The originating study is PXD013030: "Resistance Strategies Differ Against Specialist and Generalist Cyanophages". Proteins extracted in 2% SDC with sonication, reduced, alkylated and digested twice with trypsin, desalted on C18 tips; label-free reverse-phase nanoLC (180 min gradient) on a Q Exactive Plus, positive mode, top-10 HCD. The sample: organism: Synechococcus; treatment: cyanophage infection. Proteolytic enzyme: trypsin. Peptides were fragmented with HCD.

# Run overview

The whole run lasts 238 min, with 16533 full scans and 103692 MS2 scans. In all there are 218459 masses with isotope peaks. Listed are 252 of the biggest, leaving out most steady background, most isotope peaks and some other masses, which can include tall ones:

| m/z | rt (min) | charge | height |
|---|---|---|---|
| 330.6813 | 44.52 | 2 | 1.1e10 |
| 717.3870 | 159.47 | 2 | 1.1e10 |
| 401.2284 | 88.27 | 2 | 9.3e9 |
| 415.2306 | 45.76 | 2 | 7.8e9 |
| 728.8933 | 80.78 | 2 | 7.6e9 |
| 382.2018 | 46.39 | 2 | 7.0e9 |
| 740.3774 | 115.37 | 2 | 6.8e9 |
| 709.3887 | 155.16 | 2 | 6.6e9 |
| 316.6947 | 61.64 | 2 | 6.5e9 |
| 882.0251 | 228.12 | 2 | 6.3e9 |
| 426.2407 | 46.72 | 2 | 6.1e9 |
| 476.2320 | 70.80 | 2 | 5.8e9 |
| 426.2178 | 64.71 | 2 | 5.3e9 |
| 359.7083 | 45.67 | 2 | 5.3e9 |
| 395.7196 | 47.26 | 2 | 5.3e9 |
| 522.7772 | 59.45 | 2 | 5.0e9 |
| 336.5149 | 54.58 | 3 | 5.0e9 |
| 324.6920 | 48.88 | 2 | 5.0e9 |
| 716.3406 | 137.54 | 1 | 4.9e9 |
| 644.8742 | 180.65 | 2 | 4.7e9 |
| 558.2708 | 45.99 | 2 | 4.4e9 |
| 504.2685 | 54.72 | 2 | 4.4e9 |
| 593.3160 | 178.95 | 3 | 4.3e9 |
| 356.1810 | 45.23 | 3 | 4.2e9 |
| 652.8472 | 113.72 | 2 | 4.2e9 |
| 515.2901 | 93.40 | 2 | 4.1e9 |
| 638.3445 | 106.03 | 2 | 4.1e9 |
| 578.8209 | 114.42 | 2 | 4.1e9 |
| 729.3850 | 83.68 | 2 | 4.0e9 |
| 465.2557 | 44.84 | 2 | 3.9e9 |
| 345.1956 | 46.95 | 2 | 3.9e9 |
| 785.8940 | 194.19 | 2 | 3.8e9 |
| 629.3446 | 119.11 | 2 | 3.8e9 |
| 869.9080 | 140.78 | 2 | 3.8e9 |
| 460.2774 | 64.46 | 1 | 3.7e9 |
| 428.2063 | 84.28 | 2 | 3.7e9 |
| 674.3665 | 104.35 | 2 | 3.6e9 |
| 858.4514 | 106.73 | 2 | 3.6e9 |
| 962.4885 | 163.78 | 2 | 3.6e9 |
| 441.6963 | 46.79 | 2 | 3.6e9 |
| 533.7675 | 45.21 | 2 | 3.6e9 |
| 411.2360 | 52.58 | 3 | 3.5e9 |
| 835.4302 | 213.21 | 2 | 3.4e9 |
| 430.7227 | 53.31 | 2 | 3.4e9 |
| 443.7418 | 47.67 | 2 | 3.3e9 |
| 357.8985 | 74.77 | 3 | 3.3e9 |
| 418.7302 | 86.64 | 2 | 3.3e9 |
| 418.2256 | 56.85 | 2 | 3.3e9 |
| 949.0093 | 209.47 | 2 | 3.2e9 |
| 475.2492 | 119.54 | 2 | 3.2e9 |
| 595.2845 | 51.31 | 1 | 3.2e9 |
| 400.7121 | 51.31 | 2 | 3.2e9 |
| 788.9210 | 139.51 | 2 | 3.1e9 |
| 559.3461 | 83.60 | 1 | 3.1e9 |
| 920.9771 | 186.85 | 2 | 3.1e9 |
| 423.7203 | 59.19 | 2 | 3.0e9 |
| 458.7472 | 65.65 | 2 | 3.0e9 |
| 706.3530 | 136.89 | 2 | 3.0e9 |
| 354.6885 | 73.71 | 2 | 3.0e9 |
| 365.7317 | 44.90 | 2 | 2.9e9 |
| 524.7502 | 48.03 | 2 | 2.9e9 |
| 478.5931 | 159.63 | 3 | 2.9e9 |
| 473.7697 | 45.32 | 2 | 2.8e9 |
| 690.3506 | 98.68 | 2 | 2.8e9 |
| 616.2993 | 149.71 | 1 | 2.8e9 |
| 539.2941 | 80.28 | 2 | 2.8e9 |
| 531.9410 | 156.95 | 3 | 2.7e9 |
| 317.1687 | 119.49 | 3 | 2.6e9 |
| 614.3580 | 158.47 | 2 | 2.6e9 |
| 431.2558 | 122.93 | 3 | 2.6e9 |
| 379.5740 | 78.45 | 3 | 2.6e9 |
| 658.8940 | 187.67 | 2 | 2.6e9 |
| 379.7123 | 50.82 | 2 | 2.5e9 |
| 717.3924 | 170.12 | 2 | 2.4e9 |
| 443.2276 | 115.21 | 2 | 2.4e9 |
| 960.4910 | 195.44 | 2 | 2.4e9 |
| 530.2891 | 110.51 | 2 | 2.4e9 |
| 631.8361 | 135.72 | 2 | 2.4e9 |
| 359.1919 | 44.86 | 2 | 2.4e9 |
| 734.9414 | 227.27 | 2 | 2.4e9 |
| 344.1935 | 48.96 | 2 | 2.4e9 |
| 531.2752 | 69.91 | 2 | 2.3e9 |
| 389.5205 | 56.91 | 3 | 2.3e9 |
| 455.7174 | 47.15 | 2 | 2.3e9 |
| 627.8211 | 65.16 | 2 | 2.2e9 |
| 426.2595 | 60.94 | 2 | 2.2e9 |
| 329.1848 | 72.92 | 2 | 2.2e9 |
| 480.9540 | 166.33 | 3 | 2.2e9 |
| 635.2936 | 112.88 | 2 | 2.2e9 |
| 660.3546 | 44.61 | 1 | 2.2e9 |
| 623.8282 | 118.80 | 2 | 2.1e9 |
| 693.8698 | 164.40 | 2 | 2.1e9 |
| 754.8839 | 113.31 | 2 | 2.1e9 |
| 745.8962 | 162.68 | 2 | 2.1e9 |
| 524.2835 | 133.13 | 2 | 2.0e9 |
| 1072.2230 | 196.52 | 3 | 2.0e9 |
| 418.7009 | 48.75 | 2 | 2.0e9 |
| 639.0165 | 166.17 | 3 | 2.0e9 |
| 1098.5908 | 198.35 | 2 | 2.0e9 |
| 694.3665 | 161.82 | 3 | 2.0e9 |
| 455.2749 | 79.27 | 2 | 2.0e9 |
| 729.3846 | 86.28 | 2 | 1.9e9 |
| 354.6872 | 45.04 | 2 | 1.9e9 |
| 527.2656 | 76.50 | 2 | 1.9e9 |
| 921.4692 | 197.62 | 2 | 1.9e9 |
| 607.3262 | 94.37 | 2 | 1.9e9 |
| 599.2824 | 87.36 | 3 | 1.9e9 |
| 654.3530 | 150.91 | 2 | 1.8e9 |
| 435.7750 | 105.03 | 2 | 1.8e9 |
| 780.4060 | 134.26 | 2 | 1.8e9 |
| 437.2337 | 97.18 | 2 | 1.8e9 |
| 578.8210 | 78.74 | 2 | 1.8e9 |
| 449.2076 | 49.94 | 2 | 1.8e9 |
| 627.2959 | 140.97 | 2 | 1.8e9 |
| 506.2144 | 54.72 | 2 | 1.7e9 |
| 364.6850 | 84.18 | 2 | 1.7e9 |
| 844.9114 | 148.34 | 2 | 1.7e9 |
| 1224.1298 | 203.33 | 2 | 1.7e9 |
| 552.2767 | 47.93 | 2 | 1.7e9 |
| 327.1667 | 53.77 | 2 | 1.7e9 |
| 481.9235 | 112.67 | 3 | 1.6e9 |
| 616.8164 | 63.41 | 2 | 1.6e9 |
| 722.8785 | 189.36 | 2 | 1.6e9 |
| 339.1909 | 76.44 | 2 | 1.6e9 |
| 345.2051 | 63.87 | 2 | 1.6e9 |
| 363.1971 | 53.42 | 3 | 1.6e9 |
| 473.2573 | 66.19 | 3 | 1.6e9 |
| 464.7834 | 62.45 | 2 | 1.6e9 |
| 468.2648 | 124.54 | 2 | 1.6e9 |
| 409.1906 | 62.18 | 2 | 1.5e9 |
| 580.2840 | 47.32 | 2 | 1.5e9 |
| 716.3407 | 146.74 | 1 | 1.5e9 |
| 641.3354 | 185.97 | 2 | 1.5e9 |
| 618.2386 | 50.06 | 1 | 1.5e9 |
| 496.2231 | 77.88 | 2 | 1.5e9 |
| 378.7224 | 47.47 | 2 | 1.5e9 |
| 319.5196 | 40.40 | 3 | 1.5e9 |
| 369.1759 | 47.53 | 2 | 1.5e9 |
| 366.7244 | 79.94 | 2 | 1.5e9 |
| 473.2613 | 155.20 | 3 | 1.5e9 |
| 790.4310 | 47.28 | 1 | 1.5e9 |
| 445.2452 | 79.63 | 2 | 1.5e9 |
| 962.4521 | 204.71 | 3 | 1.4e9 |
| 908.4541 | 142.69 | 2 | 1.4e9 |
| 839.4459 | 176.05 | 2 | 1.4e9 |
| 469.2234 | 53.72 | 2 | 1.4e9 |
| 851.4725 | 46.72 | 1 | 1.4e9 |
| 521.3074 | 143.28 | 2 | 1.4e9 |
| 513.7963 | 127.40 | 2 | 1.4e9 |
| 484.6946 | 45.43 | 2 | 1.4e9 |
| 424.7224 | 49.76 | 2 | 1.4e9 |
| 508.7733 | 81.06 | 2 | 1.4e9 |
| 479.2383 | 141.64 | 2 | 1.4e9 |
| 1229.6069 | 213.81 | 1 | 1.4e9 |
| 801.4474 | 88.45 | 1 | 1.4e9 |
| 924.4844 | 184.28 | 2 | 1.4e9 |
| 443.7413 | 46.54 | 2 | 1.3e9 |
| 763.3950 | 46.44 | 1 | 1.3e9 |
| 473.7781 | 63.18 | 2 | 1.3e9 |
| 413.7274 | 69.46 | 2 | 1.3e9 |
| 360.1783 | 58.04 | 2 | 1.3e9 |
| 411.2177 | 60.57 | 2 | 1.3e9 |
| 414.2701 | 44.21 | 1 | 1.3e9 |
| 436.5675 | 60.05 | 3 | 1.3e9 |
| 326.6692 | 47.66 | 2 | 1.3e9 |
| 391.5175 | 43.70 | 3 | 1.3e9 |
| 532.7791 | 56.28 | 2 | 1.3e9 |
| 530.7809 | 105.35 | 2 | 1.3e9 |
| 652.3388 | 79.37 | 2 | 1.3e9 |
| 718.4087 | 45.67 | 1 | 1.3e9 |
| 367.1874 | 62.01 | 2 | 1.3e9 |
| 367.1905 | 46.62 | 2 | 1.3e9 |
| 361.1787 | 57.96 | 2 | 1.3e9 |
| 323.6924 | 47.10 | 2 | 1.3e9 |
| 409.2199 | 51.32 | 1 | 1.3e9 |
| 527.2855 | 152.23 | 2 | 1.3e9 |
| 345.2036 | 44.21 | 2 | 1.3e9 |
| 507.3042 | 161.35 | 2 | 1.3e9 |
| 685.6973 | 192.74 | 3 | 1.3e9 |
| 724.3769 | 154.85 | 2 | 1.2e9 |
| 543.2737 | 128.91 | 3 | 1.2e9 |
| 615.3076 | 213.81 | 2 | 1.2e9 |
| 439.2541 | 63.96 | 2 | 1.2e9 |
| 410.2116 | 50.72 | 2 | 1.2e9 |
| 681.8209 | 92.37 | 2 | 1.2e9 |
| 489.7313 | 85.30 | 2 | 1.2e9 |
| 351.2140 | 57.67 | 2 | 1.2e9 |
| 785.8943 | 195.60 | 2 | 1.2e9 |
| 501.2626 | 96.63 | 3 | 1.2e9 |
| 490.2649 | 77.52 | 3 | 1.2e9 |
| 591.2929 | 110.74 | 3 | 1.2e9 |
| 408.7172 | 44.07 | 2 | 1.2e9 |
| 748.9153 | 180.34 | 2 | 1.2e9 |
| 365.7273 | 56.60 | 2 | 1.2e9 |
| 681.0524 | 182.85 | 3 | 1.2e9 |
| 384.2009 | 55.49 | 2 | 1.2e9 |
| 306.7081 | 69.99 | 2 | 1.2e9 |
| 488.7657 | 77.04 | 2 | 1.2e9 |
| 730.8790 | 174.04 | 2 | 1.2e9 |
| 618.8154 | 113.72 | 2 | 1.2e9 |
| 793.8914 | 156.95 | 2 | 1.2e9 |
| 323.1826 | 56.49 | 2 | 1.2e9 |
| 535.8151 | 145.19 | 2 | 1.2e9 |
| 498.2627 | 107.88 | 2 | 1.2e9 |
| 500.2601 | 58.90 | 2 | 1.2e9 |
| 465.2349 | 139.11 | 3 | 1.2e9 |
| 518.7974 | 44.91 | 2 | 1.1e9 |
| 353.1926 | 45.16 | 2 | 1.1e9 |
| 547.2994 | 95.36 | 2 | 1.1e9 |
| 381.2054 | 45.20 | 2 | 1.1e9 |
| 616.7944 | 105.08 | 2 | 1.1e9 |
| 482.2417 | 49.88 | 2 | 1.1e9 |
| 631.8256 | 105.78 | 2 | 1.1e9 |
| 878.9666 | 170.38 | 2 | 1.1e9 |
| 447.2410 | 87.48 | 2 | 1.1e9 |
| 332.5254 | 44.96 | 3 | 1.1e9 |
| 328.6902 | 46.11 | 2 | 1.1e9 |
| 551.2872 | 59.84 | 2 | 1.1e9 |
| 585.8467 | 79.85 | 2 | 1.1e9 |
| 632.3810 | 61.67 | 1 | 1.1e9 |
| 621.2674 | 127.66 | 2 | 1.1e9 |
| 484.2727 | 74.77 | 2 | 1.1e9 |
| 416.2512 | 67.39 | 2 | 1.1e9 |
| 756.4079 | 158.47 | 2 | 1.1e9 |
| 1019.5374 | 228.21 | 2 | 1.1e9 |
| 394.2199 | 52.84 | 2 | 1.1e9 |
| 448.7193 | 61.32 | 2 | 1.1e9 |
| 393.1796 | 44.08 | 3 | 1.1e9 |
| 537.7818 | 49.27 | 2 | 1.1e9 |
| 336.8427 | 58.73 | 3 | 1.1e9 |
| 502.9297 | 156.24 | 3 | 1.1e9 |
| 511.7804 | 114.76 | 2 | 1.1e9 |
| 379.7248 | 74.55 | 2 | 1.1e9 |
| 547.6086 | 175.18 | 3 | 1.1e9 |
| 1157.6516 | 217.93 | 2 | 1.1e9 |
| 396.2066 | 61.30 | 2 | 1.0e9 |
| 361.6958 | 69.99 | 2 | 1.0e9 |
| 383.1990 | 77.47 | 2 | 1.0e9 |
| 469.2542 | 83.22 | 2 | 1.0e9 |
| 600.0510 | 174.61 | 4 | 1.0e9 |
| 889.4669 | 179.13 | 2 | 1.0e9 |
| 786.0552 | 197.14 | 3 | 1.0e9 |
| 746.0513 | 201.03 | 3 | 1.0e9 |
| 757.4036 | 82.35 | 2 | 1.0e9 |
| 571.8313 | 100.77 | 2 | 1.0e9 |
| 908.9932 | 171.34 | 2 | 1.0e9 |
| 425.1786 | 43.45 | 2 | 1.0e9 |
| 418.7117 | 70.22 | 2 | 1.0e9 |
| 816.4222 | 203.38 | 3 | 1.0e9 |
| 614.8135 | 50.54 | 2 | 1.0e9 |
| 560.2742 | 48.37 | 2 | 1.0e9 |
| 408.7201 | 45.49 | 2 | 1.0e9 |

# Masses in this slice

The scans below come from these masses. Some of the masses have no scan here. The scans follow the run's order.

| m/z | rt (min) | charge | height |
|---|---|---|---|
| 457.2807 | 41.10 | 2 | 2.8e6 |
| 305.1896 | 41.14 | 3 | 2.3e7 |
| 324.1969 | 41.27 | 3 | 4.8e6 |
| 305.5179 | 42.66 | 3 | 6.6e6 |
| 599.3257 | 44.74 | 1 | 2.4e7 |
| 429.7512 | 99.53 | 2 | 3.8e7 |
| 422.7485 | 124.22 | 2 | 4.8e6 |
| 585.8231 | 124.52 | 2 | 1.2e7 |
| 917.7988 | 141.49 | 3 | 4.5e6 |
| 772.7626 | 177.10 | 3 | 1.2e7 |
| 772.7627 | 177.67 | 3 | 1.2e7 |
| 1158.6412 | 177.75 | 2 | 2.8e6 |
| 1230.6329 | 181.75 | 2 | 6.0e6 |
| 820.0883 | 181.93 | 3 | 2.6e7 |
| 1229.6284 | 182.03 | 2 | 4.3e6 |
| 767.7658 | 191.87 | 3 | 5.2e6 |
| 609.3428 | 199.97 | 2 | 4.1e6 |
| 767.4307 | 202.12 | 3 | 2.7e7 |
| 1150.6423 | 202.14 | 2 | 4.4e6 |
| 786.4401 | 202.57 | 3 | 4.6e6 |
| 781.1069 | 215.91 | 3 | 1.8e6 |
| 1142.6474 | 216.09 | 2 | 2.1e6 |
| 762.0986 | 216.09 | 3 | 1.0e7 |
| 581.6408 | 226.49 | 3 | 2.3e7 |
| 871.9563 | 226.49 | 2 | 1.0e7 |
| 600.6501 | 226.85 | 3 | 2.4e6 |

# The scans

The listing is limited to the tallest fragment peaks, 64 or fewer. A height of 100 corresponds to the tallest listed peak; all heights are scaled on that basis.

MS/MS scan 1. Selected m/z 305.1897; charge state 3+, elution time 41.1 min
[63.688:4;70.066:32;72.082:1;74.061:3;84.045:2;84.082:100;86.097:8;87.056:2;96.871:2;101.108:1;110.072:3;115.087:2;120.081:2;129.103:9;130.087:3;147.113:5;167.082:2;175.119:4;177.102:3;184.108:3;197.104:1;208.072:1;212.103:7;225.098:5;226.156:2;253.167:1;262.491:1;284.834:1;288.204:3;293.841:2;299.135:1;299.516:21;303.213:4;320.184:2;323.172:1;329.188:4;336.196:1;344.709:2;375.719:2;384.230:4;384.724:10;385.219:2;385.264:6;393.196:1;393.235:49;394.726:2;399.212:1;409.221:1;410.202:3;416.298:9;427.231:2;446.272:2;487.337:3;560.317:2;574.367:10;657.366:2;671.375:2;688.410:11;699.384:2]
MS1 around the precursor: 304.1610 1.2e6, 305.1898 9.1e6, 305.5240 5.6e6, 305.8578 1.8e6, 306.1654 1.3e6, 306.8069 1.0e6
Putative IDs:
  KPNSALRK, probability 0.90
Labelled peaks:
- 147.113: y1
- 74.061: y1 2+
- 303.213: y2
- 416.298: y3
- 487.337: y4
- 574.367: y5
- 688.410: y6
- 344.709: y6 2+
- 393.235: y7 2+
- 262.491: y7 3+
- 226.156: b2
- 427.231: b4
- 384.230: b7 2+
- 129.103: y1-H2O
- 130.087: y1-NH3
- 336.196: y6-NH3 2+
- 384.724: y7-NH3 2+
- 323.172: b3-NH3
- 409.221: b4-H2O
- 410.202: b4-NH3
- 375.719: b7-NH3 2+
- 101.108: a1
- 299.516: precursor-NH3 3+
- 184.108: int. PN-CO
- 212.103: int. PN
- 299.135: int. PNS
- 70.066: imm. P
- 84.082: imm. K-NH3
- 86.097: imm. L/I
- 87.056: imm. N

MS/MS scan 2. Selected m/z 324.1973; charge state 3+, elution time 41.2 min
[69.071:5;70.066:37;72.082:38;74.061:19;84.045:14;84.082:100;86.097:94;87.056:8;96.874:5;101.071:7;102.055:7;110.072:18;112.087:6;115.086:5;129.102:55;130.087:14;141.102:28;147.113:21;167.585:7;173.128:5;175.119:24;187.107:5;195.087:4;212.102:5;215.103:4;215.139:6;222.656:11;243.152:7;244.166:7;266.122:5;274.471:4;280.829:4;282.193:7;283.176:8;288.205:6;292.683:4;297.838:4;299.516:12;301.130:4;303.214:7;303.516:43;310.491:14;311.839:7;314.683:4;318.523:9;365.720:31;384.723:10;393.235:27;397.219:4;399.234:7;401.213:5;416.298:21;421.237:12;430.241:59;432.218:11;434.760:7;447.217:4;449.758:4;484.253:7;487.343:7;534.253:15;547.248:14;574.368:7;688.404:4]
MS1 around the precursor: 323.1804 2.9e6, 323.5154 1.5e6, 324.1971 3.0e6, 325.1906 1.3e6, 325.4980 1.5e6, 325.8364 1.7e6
Compared with scan 1, the neutral mass is about 57.02 Da heavier. The peaks in common include that scan's y1, y1 2+, y2, y3, y5, y6 and y7 2+. Moved by the same mass: scan 1's b2 to 283.176, b4 to 484.253.
Putative IDs:
  K(cam)PNSALRK, probability 0.60
  (cam)-KPNSALRK, probability 0.25
Positional isomers that this scan does not fully resolve.
Labelled peaks (best match):
- 147.113: y1
- 74.061: y1 2+
- 303.214: y2
- 416.298: y3
- 574.368: y5
- 688.404: y6
- 393.235: y7 2+
- 283.176: b2
- 397.219: b3
- 484.253: b4
- 129.102: y1-H2O
- 130.087: y1-NH3
- 384.723: y7-NH3 2+
- 318.523: precursor-NH3 3+
- 70.066: imm. P
- 84.082: imm. K-NH3
- 86.097: imm. L/I
- 87.056: imm. N
- 112.087: imm. R-NH3

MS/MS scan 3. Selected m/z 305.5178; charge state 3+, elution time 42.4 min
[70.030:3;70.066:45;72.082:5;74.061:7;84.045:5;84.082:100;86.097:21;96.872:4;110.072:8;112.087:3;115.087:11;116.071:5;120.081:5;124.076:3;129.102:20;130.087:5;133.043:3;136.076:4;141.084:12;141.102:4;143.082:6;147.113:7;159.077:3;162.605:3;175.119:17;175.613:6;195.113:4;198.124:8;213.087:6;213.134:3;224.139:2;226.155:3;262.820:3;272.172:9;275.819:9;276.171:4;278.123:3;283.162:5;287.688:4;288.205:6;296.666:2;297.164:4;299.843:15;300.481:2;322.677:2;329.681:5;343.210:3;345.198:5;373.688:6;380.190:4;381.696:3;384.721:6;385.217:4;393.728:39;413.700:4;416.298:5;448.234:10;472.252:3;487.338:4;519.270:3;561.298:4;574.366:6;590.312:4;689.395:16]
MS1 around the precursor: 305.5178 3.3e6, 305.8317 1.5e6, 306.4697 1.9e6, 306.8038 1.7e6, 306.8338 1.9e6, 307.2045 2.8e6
Against scan 1, the neutral mass is about 0.98 Da heavier. Shared peaks include scan 1's b2, y1, y1 2+, y3, y4 and y5. Shifted by that mass, divided by the ion's charge: scan 1's b7 2+ to 384.721, y6 to 689.395, y6 2+ to 345.198, y7 2+ to 393.728, y7 3+ to 262.820.
Putative IDs:
  KPN(deam)SALRK, probability 0.99
Labelled peaks:
- 147.113: y1
- 74.061: y1 2+
- 416.298: y3
- 487.338: y4
- 574.366: y5
- 287.688: y5 2+
- 689.395: y6
- 345.198: y6 2+
- 393.728: y7 2+
- 262.820: y7 3+
- 226.155: b2
- 384.721: b7 2+
- 129.102: y1-H2O
- 130.087: y1-NH3
- 385.217: y7-NH3 2+
- 299.843: precursor-NH3 3+
- 70.066: imm. P
- 84.082: imm. K-NH3
- 86.097: imm. L/I
- 112.087: imm. R-NH3

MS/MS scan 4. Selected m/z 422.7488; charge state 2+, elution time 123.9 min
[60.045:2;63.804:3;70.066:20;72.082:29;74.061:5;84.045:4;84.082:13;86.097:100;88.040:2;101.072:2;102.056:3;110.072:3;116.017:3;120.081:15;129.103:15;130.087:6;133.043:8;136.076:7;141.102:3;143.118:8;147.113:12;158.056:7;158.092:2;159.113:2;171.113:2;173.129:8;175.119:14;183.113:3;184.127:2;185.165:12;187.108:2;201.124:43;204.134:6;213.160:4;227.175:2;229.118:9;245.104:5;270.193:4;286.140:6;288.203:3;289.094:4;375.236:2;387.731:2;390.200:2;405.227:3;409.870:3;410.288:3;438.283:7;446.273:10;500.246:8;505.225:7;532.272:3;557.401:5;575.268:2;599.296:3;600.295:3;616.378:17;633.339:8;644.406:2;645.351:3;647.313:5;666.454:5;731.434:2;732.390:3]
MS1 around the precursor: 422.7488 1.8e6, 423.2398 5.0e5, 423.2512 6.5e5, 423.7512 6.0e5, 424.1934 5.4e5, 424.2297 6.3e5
Putative IDs: none found

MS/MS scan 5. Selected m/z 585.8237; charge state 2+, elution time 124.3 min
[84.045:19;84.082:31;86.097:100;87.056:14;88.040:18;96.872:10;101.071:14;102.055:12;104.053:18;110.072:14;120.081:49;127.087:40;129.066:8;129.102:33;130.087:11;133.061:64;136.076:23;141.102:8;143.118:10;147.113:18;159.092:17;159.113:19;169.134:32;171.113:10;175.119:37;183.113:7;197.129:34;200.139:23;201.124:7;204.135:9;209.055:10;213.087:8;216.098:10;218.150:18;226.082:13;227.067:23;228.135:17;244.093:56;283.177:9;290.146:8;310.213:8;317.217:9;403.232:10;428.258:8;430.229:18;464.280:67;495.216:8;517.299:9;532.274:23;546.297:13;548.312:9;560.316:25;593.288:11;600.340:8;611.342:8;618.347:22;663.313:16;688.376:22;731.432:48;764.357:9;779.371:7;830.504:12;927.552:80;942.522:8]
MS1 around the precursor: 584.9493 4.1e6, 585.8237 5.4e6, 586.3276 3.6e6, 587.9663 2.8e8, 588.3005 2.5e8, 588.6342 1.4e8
Putative IDs:
  DQPVLTAELGK, probability 0.99
Labelled peaks:
- 147.113: y1
- 204.135: y2
- 317.217: y3
- 517.299: y5
- 618.347: y6
- 731.432: y7
- 830.504: y8
- 927.552: y9
- 464.280: y9 2+
- 244.093: b2
- 129.102: y1-H2O
- 130.087: y1-NH3
- 600.340: y6-H2O
- 226.082: b2-H2O
- 227.067: b2-NH3
- 88.040: a1
- 216.098: a2
- 310.213: int. PVL
- 611.342: int. PVLTAE
- 84.045: imm. E-H2O
- 84.082: imm. K-NH3
- 86.097: imm. L/I
- 101.071: imm. Q
- 102.055: imm. E

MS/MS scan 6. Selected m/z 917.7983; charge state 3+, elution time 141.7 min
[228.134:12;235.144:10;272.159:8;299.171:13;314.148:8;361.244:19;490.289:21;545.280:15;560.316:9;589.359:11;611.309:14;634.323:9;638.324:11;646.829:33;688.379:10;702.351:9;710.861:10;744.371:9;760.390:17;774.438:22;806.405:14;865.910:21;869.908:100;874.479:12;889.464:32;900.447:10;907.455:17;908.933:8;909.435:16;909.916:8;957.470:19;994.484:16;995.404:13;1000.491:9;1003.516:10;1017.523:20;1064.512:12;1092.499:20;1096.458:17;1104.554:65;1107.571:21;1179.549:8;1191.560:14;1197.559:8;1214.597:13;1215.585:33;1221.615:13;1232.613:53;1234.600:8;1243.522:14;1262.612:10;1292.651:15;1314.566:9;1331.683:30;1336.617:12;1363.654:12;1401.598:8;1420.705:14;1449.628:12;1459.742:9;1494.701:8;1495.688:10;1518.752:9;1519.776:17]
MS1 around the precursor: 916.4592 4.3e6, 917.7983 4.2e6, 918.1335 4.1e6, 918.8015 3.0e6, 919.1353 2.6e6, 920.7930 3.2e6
Putative IDs:
  KTFQETATSLNAQVQSQDGQVETLK, probability 0.99
Labelled peaks:
- 361.244: y3
- 490.289: y4
- 589.359: y5
- 774.438: y7
- 889.464: y8
- 1017.523: y9
- 1104.554: y10
- 1232.613: y11
- 1331.683: y12
- 1459.742: y13
- 634.323: b5
- 806.405: b7
- 907.455: b8
- 994.484: b9
- 1107.571: b10
- 1221.615: b11
- 611.309: b11 2+
- 1292.651: b12
- 646.829: b12 2+
- 1420.705: b13
- 710.861: b13 2+
- 1519.776: b14
- 760.390: b14 2+
- 1000.491: y9-NH3
- 1214.597: y11-H2O
- 1215.585: y11-NH3
- 545.280: b10-H2O 2+
- 702.351: b13-NH3 2+
- 228.134: int. LN
- 299.171: int. LNA
- 314.148: int. NAQ

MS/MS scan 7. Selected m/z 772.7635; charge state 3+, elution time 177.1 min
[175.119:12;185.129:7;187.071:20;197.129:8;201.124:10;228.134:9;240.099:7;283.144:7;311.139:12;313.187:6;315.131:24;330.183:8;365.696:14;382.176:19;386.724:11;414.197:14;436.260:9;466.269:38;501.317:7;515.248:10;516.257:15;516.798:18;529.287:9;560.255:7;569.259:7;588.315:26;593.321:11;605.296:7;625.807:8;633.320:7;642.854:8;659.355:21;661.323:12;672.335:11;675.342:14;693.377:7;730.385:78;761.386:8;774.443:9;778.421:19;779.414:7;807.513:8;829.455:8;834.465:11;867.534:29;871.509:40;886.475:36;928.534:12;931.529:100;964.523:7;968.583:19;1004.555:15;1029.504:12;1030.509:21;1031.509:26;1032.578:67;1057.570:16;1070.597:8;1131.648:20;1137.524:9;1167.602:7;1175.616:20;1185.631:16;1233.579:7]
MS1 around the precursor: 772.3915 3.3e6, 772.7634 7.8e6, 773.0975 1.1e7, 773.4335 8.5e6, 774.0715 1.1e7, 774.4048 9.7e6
Putative IDs:
  KM(ox)ALQALVGEQVTPSM(ox)LNLLK, probability 0.99
Labelled peaks:
- 931.529: y8
- 466.269: y8 2+
- 1032.578: y9
- 516.798: y9 2+
- 1131.648: y10
- 829.455: y15 2+
- 588.315: b5
- 659.355: b6
- 330.183: b6 2+
- 386.724: b7 2+
- 871.509: b8
- 436.260: b8 2+
- 928.534: b9
- 1057.570: b10
- 529.287: b10 2+
- 1185.631: b11
- 593.321: b11 2+
- 642.854: b12 2+
- 693.377: b13 2+
- 867.534: y8-CH4SO
- 968.583: y9-CH4SO
- 807.513: b8-CH4SO
- 185.129: int. AL
- 187.071: int. GE
- 201.124: int. VT
- 228.134: int. QV
- 313.187: int. ALQ
- 315.131: int. GEQ
- 414.197: int. VGEQ
- 672.335: int. PSM(ox)LNL

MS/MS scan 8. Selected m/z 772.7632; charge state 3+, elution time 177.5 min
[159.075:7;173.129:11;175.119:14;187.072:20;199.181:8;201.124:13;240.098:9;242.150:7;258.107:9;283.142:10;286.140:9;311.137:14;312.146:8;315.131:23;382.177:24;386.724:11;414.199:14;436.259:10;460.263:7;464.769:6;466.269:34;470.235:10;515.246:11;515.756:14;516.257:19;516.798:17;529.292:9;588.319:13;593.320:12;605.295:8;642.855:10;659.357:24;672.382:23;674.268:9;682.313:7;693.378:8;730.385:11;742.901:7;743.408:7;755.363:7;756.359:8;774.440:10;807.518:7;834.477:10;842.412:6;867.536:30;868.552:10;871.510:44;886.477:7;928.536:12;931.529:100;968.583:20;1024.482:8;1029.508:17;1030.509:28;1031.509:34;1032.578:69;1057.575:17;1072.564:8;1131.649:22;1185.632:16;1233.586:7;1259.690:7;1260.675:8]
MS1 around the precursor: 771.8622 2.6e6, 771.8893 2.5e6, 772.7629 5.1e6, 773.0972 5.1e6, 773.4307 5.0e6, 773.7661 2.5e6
Same precursor as scan 7 and at about the same time. Shared peaks include scan 7's b11 2+, b12 2+, b13 2+, y8, y8 2+, y9, y9 2+ and y10.
Putative IDs:
  KM(ox)ALQALVGEQVTPSM(ox)LNLLK, probability 0.99
Labelled peaks:
- 834.477: y7
- 931.529: y8
- 466.269: y8 2+
- 1032.578: y9
- 516.798: y9 2+
- 1131.649: y10
- 460.263: b4
- 588.319: b5
- 659.357: b6
- 386.724: b7 2+
- 871.510: b8
- 436.259: b8 2+
- 928.536: b9
- 464.769: b9 2+
- 1057.575: b10
- 529.292: b10 2+
- 1185.632: b11
- 593.320: b11 2+
- 642.855: b12 2+
- 693.378: b13 2+
- 867.536: y8-CH4SO
- 968.583: y9-CH4SO
- 159.075: int. GE-CO
- 173.129: int. VT-CO
- 187.072: int. GE
- 201.124: int. VT
- 240.098: int. EQ-H2O
- 242.150: int. LQ
- 258.107: int. EQ
- 286.140: int. VGE
- 315.131: int. GEQ
- 414.199: int. VGEQ

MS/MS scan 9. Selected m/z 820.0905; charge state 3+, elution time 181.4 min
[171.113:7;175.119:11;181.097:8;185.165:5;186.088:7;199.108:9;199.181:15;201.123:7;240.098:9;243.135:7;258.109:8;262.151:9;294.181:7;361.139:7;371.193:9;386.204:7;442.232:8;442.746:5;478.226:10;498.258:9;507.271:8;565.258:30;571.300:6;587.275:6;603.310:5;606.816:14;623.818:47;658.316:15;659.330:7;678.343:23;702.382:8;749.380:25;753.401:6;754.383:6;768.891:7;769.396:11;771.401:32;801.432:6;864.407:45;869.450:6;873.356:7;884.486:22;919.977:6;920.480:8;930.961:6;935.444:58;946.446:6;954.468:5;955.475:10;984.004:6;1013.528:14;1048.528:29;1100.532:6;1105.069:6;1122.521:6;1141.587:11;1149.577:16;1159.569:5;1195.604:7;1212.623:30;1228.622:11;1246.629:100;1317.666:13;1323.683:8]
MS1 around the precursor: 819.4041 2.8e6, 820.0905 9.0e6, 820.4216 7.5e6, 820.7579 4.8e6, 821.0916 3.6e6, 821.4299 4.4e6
Putative IDs:
  NKDTQALLEQAPTLADALSSESR, probability 0.99
Labelled peaks:
- 175.119: y1
- 262.151: y2
- 478.226: y4
- 565.258: y5
- 678.343: y6
- 749.380: y7
- 864.407: y8
- 935.444: y9
- 1048.528: y10
- 1149.577: y11
- 1246.629: y12
- 623.818: y12 2+
- 1317.666: y13
- 659.330: y13 2+
- 587.275: b5
- 658.316: b6
- 771.401: b7
- 386.204: b7 2+
- 884.486: b8
- 442.746: b8 2+
- 1013.528: b9
- 507.271: b9 2+
- 1141.587: b10
- 571.300: b10 2+
- 1212.623: b11
- 606.816: b11 2+
- 1228.622: y12-H2O
- 498.258: b9-H2O 2+
- 1195.604: b11-NH3
- 171.113: int. PT-CO
- 181.097: int. PT-H2O
- 199.108: int. PT
- 201.123: int. LS
- 240.098: int. EQ-H2O
- 243.135: int. LE
- 258.109: int. EQ
- 371.193: int. LEQ
- 442.232: int. LEQA

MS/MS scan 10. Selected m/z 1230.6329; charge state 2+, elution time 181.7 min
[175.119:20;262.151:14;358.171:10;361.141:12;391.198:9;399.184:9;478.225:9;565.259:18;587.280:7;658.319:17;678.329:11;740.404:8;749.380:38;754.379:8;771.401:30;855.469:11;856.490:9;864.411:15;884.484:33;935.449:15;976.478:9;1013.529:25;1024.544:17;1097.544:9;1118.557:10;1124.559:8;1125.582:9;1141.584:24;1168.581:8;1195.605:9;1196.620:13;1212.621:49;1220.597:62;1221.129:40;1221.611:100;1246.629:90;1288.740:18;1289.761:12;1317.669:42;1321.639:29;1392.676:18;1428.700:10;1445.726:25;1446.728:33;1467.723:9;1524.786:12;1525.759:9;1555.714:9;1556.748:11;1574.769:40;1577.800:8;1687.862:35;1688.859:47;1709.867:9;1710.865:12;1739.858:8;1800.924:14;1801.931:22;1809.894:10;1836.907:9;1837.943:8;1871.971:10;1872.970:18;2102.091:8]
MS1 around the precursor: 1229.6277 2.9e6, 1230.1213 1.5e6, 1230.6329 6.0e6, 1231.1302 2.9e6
Putative IDs:
  NKDTQALLEQAPTLADALSSESR isolated at M+2, probability 0.99
Labelled peaks:
- 175.119: y1
- 262.151: y2
- 391.198: y3
- 478.225: y4
- 565.259: y5
- 749.380: y7
- 864.411: y8
- 935.449: y9
- 1246.629: y12
- 1317.669: y13
- 1445.726: y14
- 1574.769: y15
- 1687.862: y16
- 1800.924: y17
- 1871.971: y18
- 358.171: b3
- 587.280: b5
- 658.319: b6
- 771.401: b7
- 884.484: b8
- 1013.529: b9
- 1141.584: b10
- 1212.621: b11
- 1709.867: b16
- 1428.700: y14-NH3
- 1556.748: y15-H2O
- 754.379: b7-NH3
- 1124.559: b10-NH3
- 1195.605: b11-NH3
- 1577.800: b15-NH3
- 856.490: a8
- 1221.129: precursor-NH3 2+
- 1446.728: y14 13C
- 1688.859: y16 13C
- 1710.865: b16 13C
- 1801.931: y17 13C
- 1872.970: y18 13C

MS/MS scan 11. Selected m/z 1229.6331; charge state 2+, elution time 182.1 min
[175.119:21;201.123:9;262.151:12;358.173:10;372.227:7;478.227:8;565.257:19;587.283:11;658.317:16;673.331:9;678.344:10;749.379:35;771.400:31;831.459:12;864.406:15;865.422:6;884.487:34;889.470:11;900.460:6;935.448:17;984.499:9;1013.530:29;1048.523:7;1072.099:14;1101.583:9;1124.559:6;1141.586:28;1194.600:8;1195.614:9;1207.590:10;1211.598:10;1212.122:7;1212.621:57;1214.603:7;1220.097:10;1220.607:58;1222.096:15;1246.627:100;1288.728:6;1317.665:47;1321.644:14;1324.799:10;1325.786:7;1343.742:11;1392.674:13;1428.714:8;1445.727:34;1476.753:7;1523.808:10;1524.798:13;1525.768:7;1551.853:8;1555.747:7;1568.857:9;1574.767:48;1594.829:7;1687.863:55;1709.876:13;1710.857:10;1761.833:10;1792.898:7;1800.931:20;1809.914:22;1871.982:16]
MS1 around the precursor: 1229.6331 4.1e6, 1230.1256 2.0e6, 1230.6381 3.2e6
The same neutral mass as scan 9, in a different charge state. Recurring here: that scan's y5, y6, y7, y8, y9, y10, y12 and y13.
Putative IDs:
  NKDTQALLEQAPTLADALSSESR, probability 0.99
Labelled peaks:
- 175.119: y1
- 262.151: y2
- 478.227: y4
- 565.257: y5
- 678.344: y6
- 749.379: y7
- 864.406: y8
- 935.448: y9
- 1048.523: y10
- 1246.627: y12
- 1317.665: y13
- 1445.727: y14
- 1574.767: y15
- 1687.863: y16
- 1800.931: y17
- 1871.982: y18
- 358.173: b3
- 587.283: b5
- 658.317: b6
- 771.400: b7
- 884.487: b8
- 1013.530: b9
- 1141.586: b10
- 1212.621: b11
- 1523.808: b14
- 1594.829: b15
- 1709.876: b16
- 1428.714: y14-NH3
- 1124.559: b10-NH3
- 1194.600: b11-H2O
- 1220.607: precursor-H2O 2+
- 201.123: int. LS
- 1195.614: b11-H2O 13C

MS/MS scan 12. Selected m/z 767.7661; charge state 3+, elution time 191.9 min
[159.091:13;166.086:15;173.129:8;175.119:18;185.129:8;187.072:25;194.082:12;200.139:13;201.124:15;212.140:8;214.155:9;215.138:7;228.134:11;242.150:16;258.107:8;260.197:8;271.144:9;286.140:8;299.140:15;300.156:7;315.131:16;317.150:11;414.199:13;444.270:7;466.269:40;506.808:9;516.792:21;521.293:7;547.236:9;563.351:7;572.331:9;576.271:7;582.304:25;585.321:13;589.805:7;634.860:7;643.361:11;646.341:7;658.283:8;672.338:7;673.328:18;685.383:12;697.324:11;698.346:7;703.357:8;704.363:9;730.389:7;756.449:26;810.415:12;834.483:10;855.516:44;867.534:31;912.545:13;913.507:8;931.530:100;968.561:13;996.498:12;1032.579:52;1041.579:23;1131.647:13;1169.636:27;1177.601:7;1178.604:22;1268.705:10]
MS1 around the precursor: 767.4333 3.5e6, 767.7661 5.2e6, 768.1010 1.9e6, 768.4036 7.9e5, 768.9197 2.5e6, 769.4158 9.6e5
Putative IDs:
  KMALQALVGEQVTPSM(ox)LNLLK isolated at M+1, probability 0.98
Labelled peaks:
- 260.197: y2
- 834.483: y7
- 931.530: y8
- 466.269: y8 2+
- 1032.579: y9
- 516.792: y9 2+
- 1131.647: y10
- 444.270: b4
- 643.361: b6
- 756.449: b7
- 855.516: b8
- 912.545: b9
- 1041.579: b10
- 521.293: b10 2+
- 1169.636: b11
- 585.321: b11 2+
- 1268.705: b12
- 634.860: b12 2+
- 685.383: b13 2+
- 867.534: y8-CH4SO
- 173.129: int. VT-CO
- 185.129: int. AL
- 187.072: int. GE
- 200.139: int. QV-CO
- 201.124: int. VT
- 214.155: int. LQ-CO
- 228.134: int. QV
- 242.150: int. LQ
- 258.107: int. EQ
- 286.140: int. VGE
- 315.131: int. GEQ
- 414.199: int. VGEQ
- 672.338: int. PSM(ox)LNL

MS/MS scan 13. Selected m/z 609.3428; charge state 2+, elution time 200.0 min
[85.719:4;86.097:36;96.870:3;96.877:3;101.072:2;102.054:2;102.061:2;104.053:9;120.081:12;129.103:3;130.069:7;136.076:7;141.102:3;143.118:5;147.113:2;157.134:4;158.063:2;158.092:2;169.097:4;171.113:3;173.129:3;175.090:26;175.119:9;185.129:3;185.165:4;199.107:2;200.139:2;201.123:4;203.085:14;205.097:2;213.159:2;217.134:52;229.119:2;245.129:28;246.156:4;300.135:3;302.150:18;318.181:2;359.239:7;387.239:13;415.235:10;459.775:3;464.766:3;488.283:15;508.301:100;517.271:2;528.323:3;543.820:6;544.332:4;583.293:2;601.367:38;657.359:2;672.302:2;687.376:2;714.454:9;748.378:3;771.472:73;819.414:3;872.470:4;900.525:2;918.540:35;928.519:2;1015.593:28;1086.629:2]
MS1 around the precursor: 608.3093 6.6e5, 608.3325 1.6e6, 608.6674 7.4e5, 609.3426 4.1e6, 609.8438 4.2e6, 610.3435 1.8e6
Putative IDs:
  MAPFGILEIAR, probability 0.99
Labelled peaks:
- 175.119: y1
- 246.156: y2
- 359.239: y3
- 488.283: y4
- 601.367: y5
- 714.454: y6
- 771.472: y7
- 918.540: y8
- 459.775: y8 2+
- 1015.593: y9
- 508.301: y9 2+
- 1086.629: y10
- 543.820: y10 2+
- 203.085: b2
- 300.135: b3
- 158.092: y1-NH3
- 900.525: y8-H2O
- 175.090: a2
- 141.102: int. AP-CO
- 143.118: int. GI-CO
- 157.134: int. IA-CO
- 169.097: int. AP
- 171.113: int. GI
- 185.129: int. IA
- 205.097: int. FG
- 217.134: int. PF-CO
- 245.129: int. PF
- 302.150: int. PFG
- 318.181: int. FGI
- 415.235: int. PFGI
- 657.359: int. PFGILE
- 86.097: imm. L/I
- 102.054: imm. E
- 104.053: imm. M
- 120.081: imm. F

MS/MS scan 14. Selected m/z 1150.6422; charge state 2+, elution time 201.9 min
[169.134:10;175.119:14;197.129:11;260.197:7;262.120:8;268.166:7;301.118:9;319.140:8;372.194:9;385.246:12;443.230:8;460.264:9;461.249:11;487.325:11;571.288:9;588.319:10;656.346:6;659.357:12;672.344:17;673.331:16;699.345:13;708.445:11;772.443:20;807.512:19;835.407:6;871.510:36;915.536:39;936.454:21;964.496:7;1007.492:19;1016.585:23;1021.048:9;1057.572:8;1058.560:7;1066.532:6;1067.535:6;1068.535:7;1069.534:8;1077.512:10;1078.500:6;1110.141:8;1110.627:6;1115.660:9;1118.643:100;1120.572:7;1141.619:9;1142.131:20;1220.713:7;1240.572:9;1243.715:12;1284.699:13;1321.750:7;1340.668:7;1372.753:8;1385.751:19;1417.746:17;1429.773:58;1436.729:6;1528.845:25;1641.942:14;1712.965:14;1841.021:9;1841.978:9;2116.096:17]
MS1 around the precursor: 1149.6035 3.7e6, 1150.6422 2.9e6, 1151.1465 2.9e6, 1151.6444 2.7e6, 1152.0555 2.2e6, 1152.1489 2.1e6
Compared with scan 8, the neutral mass is about 16.00 Da lighter. Recurring here: scan 8's b4, b5, b6, b8 and b10. Moved by the same mass: that scan's y8 to 915.536, y9 to 1016.585, y10 to 1115.660.
Putative IDs:
  KM(ox)ALQALVGEQVTPSMLNLLK, probability 0.99
Labelled peaks:
- 260.197: y2
- 487.325: y4
- 915.536: y8
- 1016.585: y9
- 1115.660: y10
- 1243.715: y11
- 1372.753: y12
- 1429.773: y13
- 1528.845: y14
- 1641.942: y15
- 1712.965: y16
- 1841.021: y17
- 460.264: b4
- 588.319: b5
- 659.357: b6
- 772.443: b7
- 871.510: b8
- 1057.572: b10
- 1284.699: b12
- 1385.751: b13
- 964.496: b18 2+
- 1021.048: b19 2+
- 443.230: b4-NH3
- 571.288: b5-NH3
- 708.445: b7-CH4SO
- 807.512: b8-CH4SO
- 1321.750: b13-CH4SO
- 1118.643: precursor-CH4SO 2+
- 1142.131: precursor-NH3 2+
- 656.346: int. PSMLNL

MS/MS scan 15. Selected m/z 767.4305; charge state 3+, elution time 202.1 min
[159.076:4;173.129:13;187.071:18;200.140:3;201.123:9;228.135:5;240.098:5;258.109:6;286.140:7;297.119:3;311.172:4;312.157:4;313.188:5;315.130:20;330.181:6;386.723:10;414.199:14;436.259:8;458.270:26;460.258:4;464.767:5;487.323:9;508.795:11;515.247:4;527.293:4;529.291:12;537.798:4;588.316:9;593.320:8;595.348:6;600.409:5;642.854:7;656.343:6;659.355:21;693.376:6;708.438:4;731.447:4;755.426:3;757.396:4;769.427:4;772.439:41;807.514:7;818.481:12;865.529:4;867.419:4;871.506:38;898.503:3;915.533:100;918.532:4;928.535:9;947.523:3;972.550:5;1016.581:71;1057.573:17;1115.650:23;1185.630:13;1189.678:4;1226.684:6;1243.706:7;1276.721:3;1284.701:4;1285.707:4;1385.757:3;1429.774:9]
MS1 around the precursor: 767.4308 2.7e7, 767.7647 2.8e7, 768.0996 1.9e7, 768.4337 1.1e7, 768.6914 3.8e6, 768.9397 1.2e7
Same neutral mass as scan 14, in a different charge state and at about the same time. The peaks in common include that scan's b12, b13, y4, y8, y9, y10, y11 and y13.
Putative IDs:
  KM(ox)ALQALVGEQVTPSMLNLLK, probability 0.99
Labelled peaks:
- 487.323: y4
- 600.409: y5
- 731.447: y6
- 818.481: y7
- 915.533: y8
- 458.270: y8 2+
- 1016.581: y9
- 508.795: y9 2+
- 1115.650: y10
- 1243.706: y11
- 1429.774: y13
- 460.258: b4
- 588.316: b5
- 659.355: b6
- 330.181: b6 2+
- 772.439: b7
- 386.723: b7 2+
- 871.506: b8
- 436.259: b8 2+
- 928.535: b9
- 464.767: b9 2+
- 1057.573: b10
- 529.291: b10 2+
- 1185.630: b11
- 593.320: b11 2+
- 1284.701: b12
- 642.854: b12 2+
- 1385.757: b13
- 693.376: b13 2+
- 898.503: y8-NH3
- 1226.684: y11-NH3
- 708.438: b7-CH4SO
- 807.514: b8-CH4SO
- 159.076: int. GE-CO
- 173.129: int. VT-CO
- 187.071: int. GE
- 200.140: int. QV-CO
- 201.123: int. VT
- 228.135: int. QV
- 240.098: int. EQ-H2O
- 258.109: int. EQ
- 286.140: int. VGE
- 297.119: int. GEQ-H2O
- 313.188: int. ALQ
- 315.130: int. GEQ
- 414.199: int. VGEQ
- 656.343: int. PSMLNL
- 1285.707: b12 13C

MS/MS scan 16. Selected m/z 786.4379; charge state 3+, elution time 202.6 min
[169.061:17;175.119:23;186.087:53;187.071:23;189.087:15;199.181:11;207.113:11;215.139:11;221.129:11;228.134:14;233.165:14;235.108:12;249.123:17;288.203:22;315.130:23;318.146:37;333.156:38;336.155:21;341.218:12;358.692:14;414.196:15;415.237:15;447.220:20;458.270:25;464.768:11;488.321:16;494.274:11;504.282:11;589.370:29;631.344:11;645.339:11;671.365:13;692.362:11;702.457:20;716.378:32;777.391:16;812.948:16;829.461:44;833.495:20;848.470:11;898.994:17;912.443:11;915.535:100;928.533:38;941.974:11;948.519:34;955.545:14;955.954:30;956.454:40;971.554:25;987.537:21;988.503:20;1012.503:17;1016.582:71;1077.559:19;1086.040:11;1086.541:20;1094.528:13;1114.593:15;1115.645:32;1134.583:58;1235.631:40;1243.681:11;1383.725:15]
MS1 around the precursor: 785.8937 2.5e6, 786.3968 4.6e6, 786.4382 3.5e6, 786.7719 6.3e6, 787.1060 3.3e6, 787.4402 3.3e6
Putative IDs:
  K(cam)M(ox)ALQALVGEQVTPSMLNLLK, probability 0.30
  (cam)-KM(ox)ALQALVGEQVTPSMLNLLK, probability 0.10
  other, probability 0.60
Positional isomers that this scan does not fully resolve.
Labelled peaks (best match):
- 915.535: y8
- 458.270: y8 2+
- 1016.582: y9
- 1115.645: y10
- 333.156: b2
- 645.339: b5
- 716.378: b6
- 358.692: b6 2+
- 829.461: b7
- 415.237: b7 2+
- 928.533: b8
- 464.768: b8 2+
- 1114.593: b10
- 671.365: b12 2+
- 812.948: y15-NH3 2+
- 848.470: y16-NH3 2+
- 315.130: int. GEQ
- 341.218: int. LNL
- 414.196: int. VGEQ

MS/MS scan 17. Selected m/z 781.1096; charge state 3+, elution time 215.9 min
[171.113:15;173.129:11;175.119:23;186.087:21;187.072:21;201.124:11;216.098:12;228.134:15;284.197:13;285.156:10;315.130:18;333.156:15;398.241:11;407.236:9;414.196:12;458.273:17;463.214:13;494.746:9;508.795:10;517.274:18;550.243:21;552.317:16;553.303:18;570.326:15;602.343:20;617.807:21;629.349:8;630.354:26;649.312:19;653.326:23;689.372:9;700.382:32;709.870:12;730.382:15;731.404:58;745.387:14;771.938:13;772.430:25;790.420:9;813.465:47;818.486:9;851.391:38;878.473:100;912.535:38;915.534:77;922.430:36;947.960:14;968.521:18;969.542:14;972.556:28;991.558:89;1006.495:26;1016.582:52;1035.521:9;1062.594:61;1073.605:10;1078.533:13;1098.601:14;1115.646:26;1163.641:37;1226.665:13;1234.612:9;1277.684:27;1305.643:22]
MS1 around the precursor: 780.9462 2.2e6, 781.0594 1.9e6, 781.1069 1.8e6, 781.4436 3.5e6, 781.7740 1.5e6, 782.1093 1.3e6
Putative IDs:
  K(cam)MALQALVGEQVTPSMLNLLK, probability 0.45
  KM(cam)ALQALVGEQVTPSMLNLLK, probability 0.15
  (cam)-KMALQALVGEQVTPSMLNLLK, probability 0.05
  other, probability 0.35
Positional isomers that this scan does not fully resolve.
Labelled peaks (best match):
- 818.486: y7
- 915.534: y8
- 458.273: y8 2+
- 1016.582: y9
- 508.795: y9 2+
- 1115.646: y10
- 629.349: b5
- 700.382: b6
- 813.465: b7
- 407.236: b7 2+
- 912.535: b8
- 1098.601: b10
- 1226.665: b11
- 284.197: int. ALV
- 315.130: int. GEQ
- 414.196: int. VGEQ

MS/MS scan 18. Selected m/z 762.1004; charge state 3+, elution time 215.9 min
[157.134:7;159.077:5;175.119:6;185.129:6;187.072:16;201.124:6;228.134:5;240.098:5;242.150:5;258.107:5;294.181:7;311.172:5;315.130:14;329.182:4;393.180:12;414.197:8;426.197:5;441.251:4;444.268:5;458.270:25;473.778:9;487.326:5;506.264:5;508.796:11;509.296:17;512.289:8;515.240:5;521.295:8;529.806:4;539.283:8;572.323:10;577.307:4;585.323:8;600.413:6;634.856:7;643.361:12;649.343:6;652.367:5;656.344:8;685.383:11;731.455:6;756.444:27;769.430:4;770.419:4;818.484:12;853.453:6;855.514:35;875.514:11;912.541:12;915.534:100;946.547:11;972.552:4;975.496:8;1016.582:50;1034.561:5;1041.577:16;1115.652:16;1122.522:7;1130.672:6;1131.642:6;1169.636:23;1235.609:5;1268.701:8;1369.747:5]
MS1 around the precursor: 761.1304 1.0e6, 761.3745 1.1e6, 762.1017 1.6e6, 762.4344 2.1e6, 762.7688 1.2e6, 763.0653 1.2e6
Against scan 15, the neutral mass is about 15.99 Da lighter. Shared peaks include scan 15's y5, y6, y7, y8, y8 2+, y9, y9 2+ and y10. Moved by the same mass: that scan's b4 to 444.268, b5 to 572.323, b6 to 643.361, b7 to 756.444, b8 to 855.514.
Putative IDs:
  KMALQALVGEQVTPSMLNLLK, probability 0.99
Labelled peaks:
- 487.326: y4
- 600.413: y5
- 731.455: y6
- 818.484: y7
- 915.534: y8
- 458.270: y8 2+
- 1016.582: y9
- 508.796: y9 2+
- 1115.652: y10
- 444.268: b4
- 572.323: b5
- 643.361: b6
- 756.444: b7
- 855.514: b8
- 912.541: b9
- 1041.577: b10
- 521.295: b10 2+
- 1169.636: b11
- 585.323: b11 2+
- 1268.701: b12
- 634.856: b12 2+
- 1369.747: b13
- 685.383: b13 2+
- 512.289: b10-H2O 2+
- 157.134: int. AL-CO
- 159.077: int. GE-CO
- 185.129: int. AL
- 187.072: int. GE
- 201.124: int. VT
- 228.134: int. QV
- 240.098: int. EQ-H2O
- 242.150: int. LQ
- 258.107: int. EQ
- 311.172: int. QVT-H2O
- 315.130: int. GEQ
- 329.182: int. QVT
- 414.197: int. VGEQ
- 656.344: int. PSMLNL

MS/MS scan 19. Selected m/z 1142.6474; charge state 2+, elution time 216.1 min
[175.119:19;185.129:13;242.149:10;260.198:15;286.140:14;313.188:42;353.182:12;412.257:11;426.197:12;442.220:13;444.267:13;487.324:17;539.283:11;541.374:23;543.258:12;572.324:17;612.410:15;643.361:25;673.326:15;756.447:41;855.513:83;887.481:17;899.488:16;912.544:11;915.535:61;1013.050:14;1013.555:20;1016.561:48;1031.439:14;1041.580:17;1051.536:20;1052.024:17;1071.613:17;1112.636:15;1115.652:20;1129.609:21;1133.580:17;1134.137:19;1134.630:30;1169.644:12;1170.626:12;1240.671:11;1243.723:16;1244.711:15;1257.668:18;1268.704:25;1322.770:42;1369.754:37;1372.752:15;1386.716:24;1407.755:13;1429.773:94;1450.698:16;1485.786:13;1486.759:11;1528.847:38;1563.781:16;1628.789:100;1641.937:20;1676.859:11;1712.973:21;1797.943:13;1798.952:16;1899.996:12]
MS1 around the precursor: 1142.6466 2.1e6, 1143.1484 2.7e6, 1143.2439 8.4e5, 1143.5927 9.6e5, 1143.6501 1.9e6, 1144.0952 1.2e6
The same neutral mass as scan 18, at another charge and at about the same time. Recurring here: scan 18's b9, b10, b11, b12, b13, y4, y8 and y10.
Putative IDs:
  KMALQALVGEQVTPSMLNLLK, probability 0.99
Labelled peaks:
- 260.198: y2
- 487.324: y4
- 915.535: y8
- 1115.652: y10
- 1243.723: y11
- 1372.752: y12
- 1429.773: y13
- 1528.847: y14
- 1641.937: y15
- 1712.973: y16
- 444.267: b4
- 572.324: b5
- 643.361: b6
- 756.447: b7
- 855.513: b8
- 912.544: b9
- 1041.580: b10
- 1169.644: b11
- 1268.704: b12
- 1369.754: b13
- 899.488: b17 2+
- 1013.050: b19 2+
- 1134.137: precursor-NH3 2+
- 185.129: int. AL
- 242.149: int. LQ
- 286.140: int. VGE
- 313.188: int. ALQ
- 412.257: int. QALV
- 543.258: int. PSMLN
- 1013.555: b19 2+ 13C
- 1134.630: precursor-NH3 2+ 13C

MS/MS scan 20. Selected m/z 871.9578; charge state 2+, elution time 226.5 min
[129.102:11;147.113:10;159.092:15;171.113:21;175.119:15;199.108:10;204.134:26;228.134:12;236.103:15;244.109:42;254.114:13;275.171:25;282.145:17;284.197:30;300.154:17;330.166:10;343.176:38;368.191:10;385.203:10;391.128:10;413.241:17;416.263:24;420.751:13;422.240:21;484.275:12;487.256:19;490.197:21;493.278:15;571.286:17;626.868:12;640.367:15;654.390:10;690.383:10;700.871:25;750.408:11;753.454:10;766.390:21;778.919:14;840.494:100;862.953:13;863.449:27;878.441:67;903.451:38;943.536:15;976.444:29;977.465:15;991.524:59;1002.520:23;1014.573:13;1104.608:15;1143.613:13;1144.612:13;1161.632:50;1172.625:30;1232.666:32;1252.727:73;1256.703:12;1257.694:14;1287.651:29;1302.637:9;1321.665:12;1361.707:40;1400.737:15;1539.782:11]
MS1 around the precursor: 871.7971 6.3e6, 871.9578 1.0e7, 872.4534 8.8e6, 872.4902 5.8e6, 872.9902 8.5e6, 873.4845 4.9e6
Putative IDs:
  WGVLDGLVHC(cam)LAFAGK, probability 0.99
Labelled peaks:
- 147.113: y1
- 204.134: y2
- 275.171: y3
- 422.240: y4
- 493.278: y5
- 766.390: y7
- 903.451: y8
- 1002.520: y9
- 1172.625: y11
- 1287.651: y12
- 1400.737: y13
- 700.871: y13 2+
- 750.408: y14 2+
- 778.919: y15 2+
- 244.109: b2
- 343.176: b3
- 571.286: b5
- 1321.665: b12
- 1539.782: b14
- 129.102: y1-H2O
- 862.953: precursor-H2O 2+
- 863.449: precursor-NH3 2+
- 159.092: imm. W
Another precursor seems to contribute: VALVEAGIIGMTVSEVR/2 at m/z 872.49, with b2 171.113, y1 175.119, b3 284.197, b7 640.367, y6 690.383, b8 753.454, y8 878.441, y9 991.524, y10 1104.608, y11 1161.632, y12 1232.666, y13 1361.707

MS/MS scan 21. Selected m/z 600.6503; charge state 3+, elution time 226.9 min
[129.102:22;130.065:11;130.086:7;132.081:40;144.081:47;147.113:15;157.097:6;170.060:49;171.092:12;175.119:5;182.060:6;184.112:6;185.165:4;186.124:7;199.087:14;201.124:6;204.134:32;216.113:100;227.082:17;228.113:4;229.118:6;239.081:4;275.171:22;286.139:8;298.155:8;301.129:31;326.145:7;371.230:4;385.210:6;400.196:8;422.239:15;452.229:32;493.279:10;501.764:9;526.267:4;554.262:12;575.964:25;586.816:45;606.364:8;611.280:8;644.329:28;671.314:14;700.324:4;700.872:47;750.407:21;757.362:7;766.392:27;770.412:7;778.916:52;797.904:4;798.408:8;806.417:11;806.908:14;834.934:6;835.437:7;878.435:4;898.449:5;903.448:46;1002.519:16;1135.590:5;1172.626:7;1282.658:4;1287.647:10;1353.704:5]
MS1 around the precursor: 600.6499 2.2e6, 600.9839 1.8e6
Relative to scan 20, the neutral mass is about 57.03 Da heavier. Recurring here: scan 20's y7, y8, y9, y11, y12, y13 2+, y14 2+ and y15 2+. Shifted by that mass: that scan's b2 to 301.129, b3 to 400.196.
Putative IDs:
  (cam)-WGVLDGLVHC(cam)LAFAGK, probability 0.60
  other, probability 0.40
Labelled peaks:
- 147.113: y1
- 204.134: y2
- 275.171: y3
- 422.239: y4
- 493.279: y5
- 606.364: y6
- 766.392: y7
- 903.448: y8
- 452.229: y8 2+
- 1002.519: y9
- 501.764: y9 2+
- 1172.626: y11
- 586.816: y11 2+
- 1287.647: y12
- 644.329: y12 2+
- 700.872: y13 2+
- 750.407: y14 2+
- 778.916: y15 2+
- 301.129: b2
- 400.196: b3
- 798.408: b7
- 129.102: y1-H2O
- 130.086: y1-NH3
- 186.124: y2-H2O
- 216.113: a1
- 157.097: int. GV
- 201.124: int. LD-CO
- 229.118: int. LD
- 286.139: int. LDG
- 385.210: int. GVLD

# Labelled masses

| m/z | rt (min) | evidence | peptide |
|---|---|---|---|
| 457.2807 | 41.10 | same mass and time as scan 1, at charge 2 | KPNSALRK |
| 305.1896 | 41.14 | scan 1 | KPNSALRK |
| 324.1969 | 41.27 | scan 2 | K(cam)PNSALRK (site uncertain) |
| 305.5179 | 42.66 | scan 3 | KPN(deam)SALRK |
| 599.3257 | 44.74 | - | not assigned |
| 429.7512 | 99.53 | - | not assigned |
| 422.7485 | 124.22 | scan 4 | not assigned |
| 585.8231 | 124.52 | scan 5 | DQPVLTAELGK |
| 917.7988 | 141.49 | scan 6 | KTFQETATSLNAQVQSQDGQVETLK |
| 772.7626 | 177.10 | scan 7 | KM(ox)ALQALVGEQVTPSM(ox)LNLLK |
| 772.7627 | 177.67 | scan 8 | KM(ox)ALQALVGEQVTPSM(ox)LNLLK |
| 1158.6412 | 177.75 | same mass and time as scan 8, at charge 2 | KM(ox)ALQALVGEQVTPSM(ox)LNLLK |
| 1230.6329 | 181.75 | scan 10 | NKDTQALLEQAPTLADALSSESR isolated at M+2 |
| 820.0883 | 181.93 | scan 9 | NKDTQALLEQAPTLADALSSESR |
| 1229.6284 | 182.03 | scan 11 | NKDTQALLEQAPTLADALSSESR |
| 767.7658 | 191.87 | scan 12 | KMALQALVGEQVTPSM(ox)LNLLK isolated at M+1 |
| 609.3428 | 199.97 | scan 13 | MAPFGILEIAR |
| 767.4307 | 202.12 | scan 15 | KM(ox)ALQALVGEQVTPSMLNLLK |
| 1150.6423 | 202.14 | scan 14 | KM(ox)ALQALVGEQVTPSMLNLLK |
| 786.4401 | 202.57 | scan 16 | K(cam)M(ox)ALQALVGEQVTPSMLNLLK (only a guess) |
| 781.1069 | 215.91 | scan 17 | K(cam)MALQALVGEQVTPSMLNLLK (only a guess) |
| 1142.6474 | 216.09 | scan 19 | KMALQALVGEQVTPSMLNLLK |
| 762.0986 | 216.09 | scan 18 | KMALQALVGEQVTPSMLNLLK |
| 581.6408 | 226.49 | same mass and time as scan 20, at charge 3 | WGVLDGLVHC(cam)LAFAGK |
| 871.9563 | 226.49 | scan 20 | WGVLDGLVHC(cam)LAFAGK |
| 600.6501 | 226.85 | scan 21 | (cam)-WGVLDGLVHC(cam)LAFAGK (uncertain) |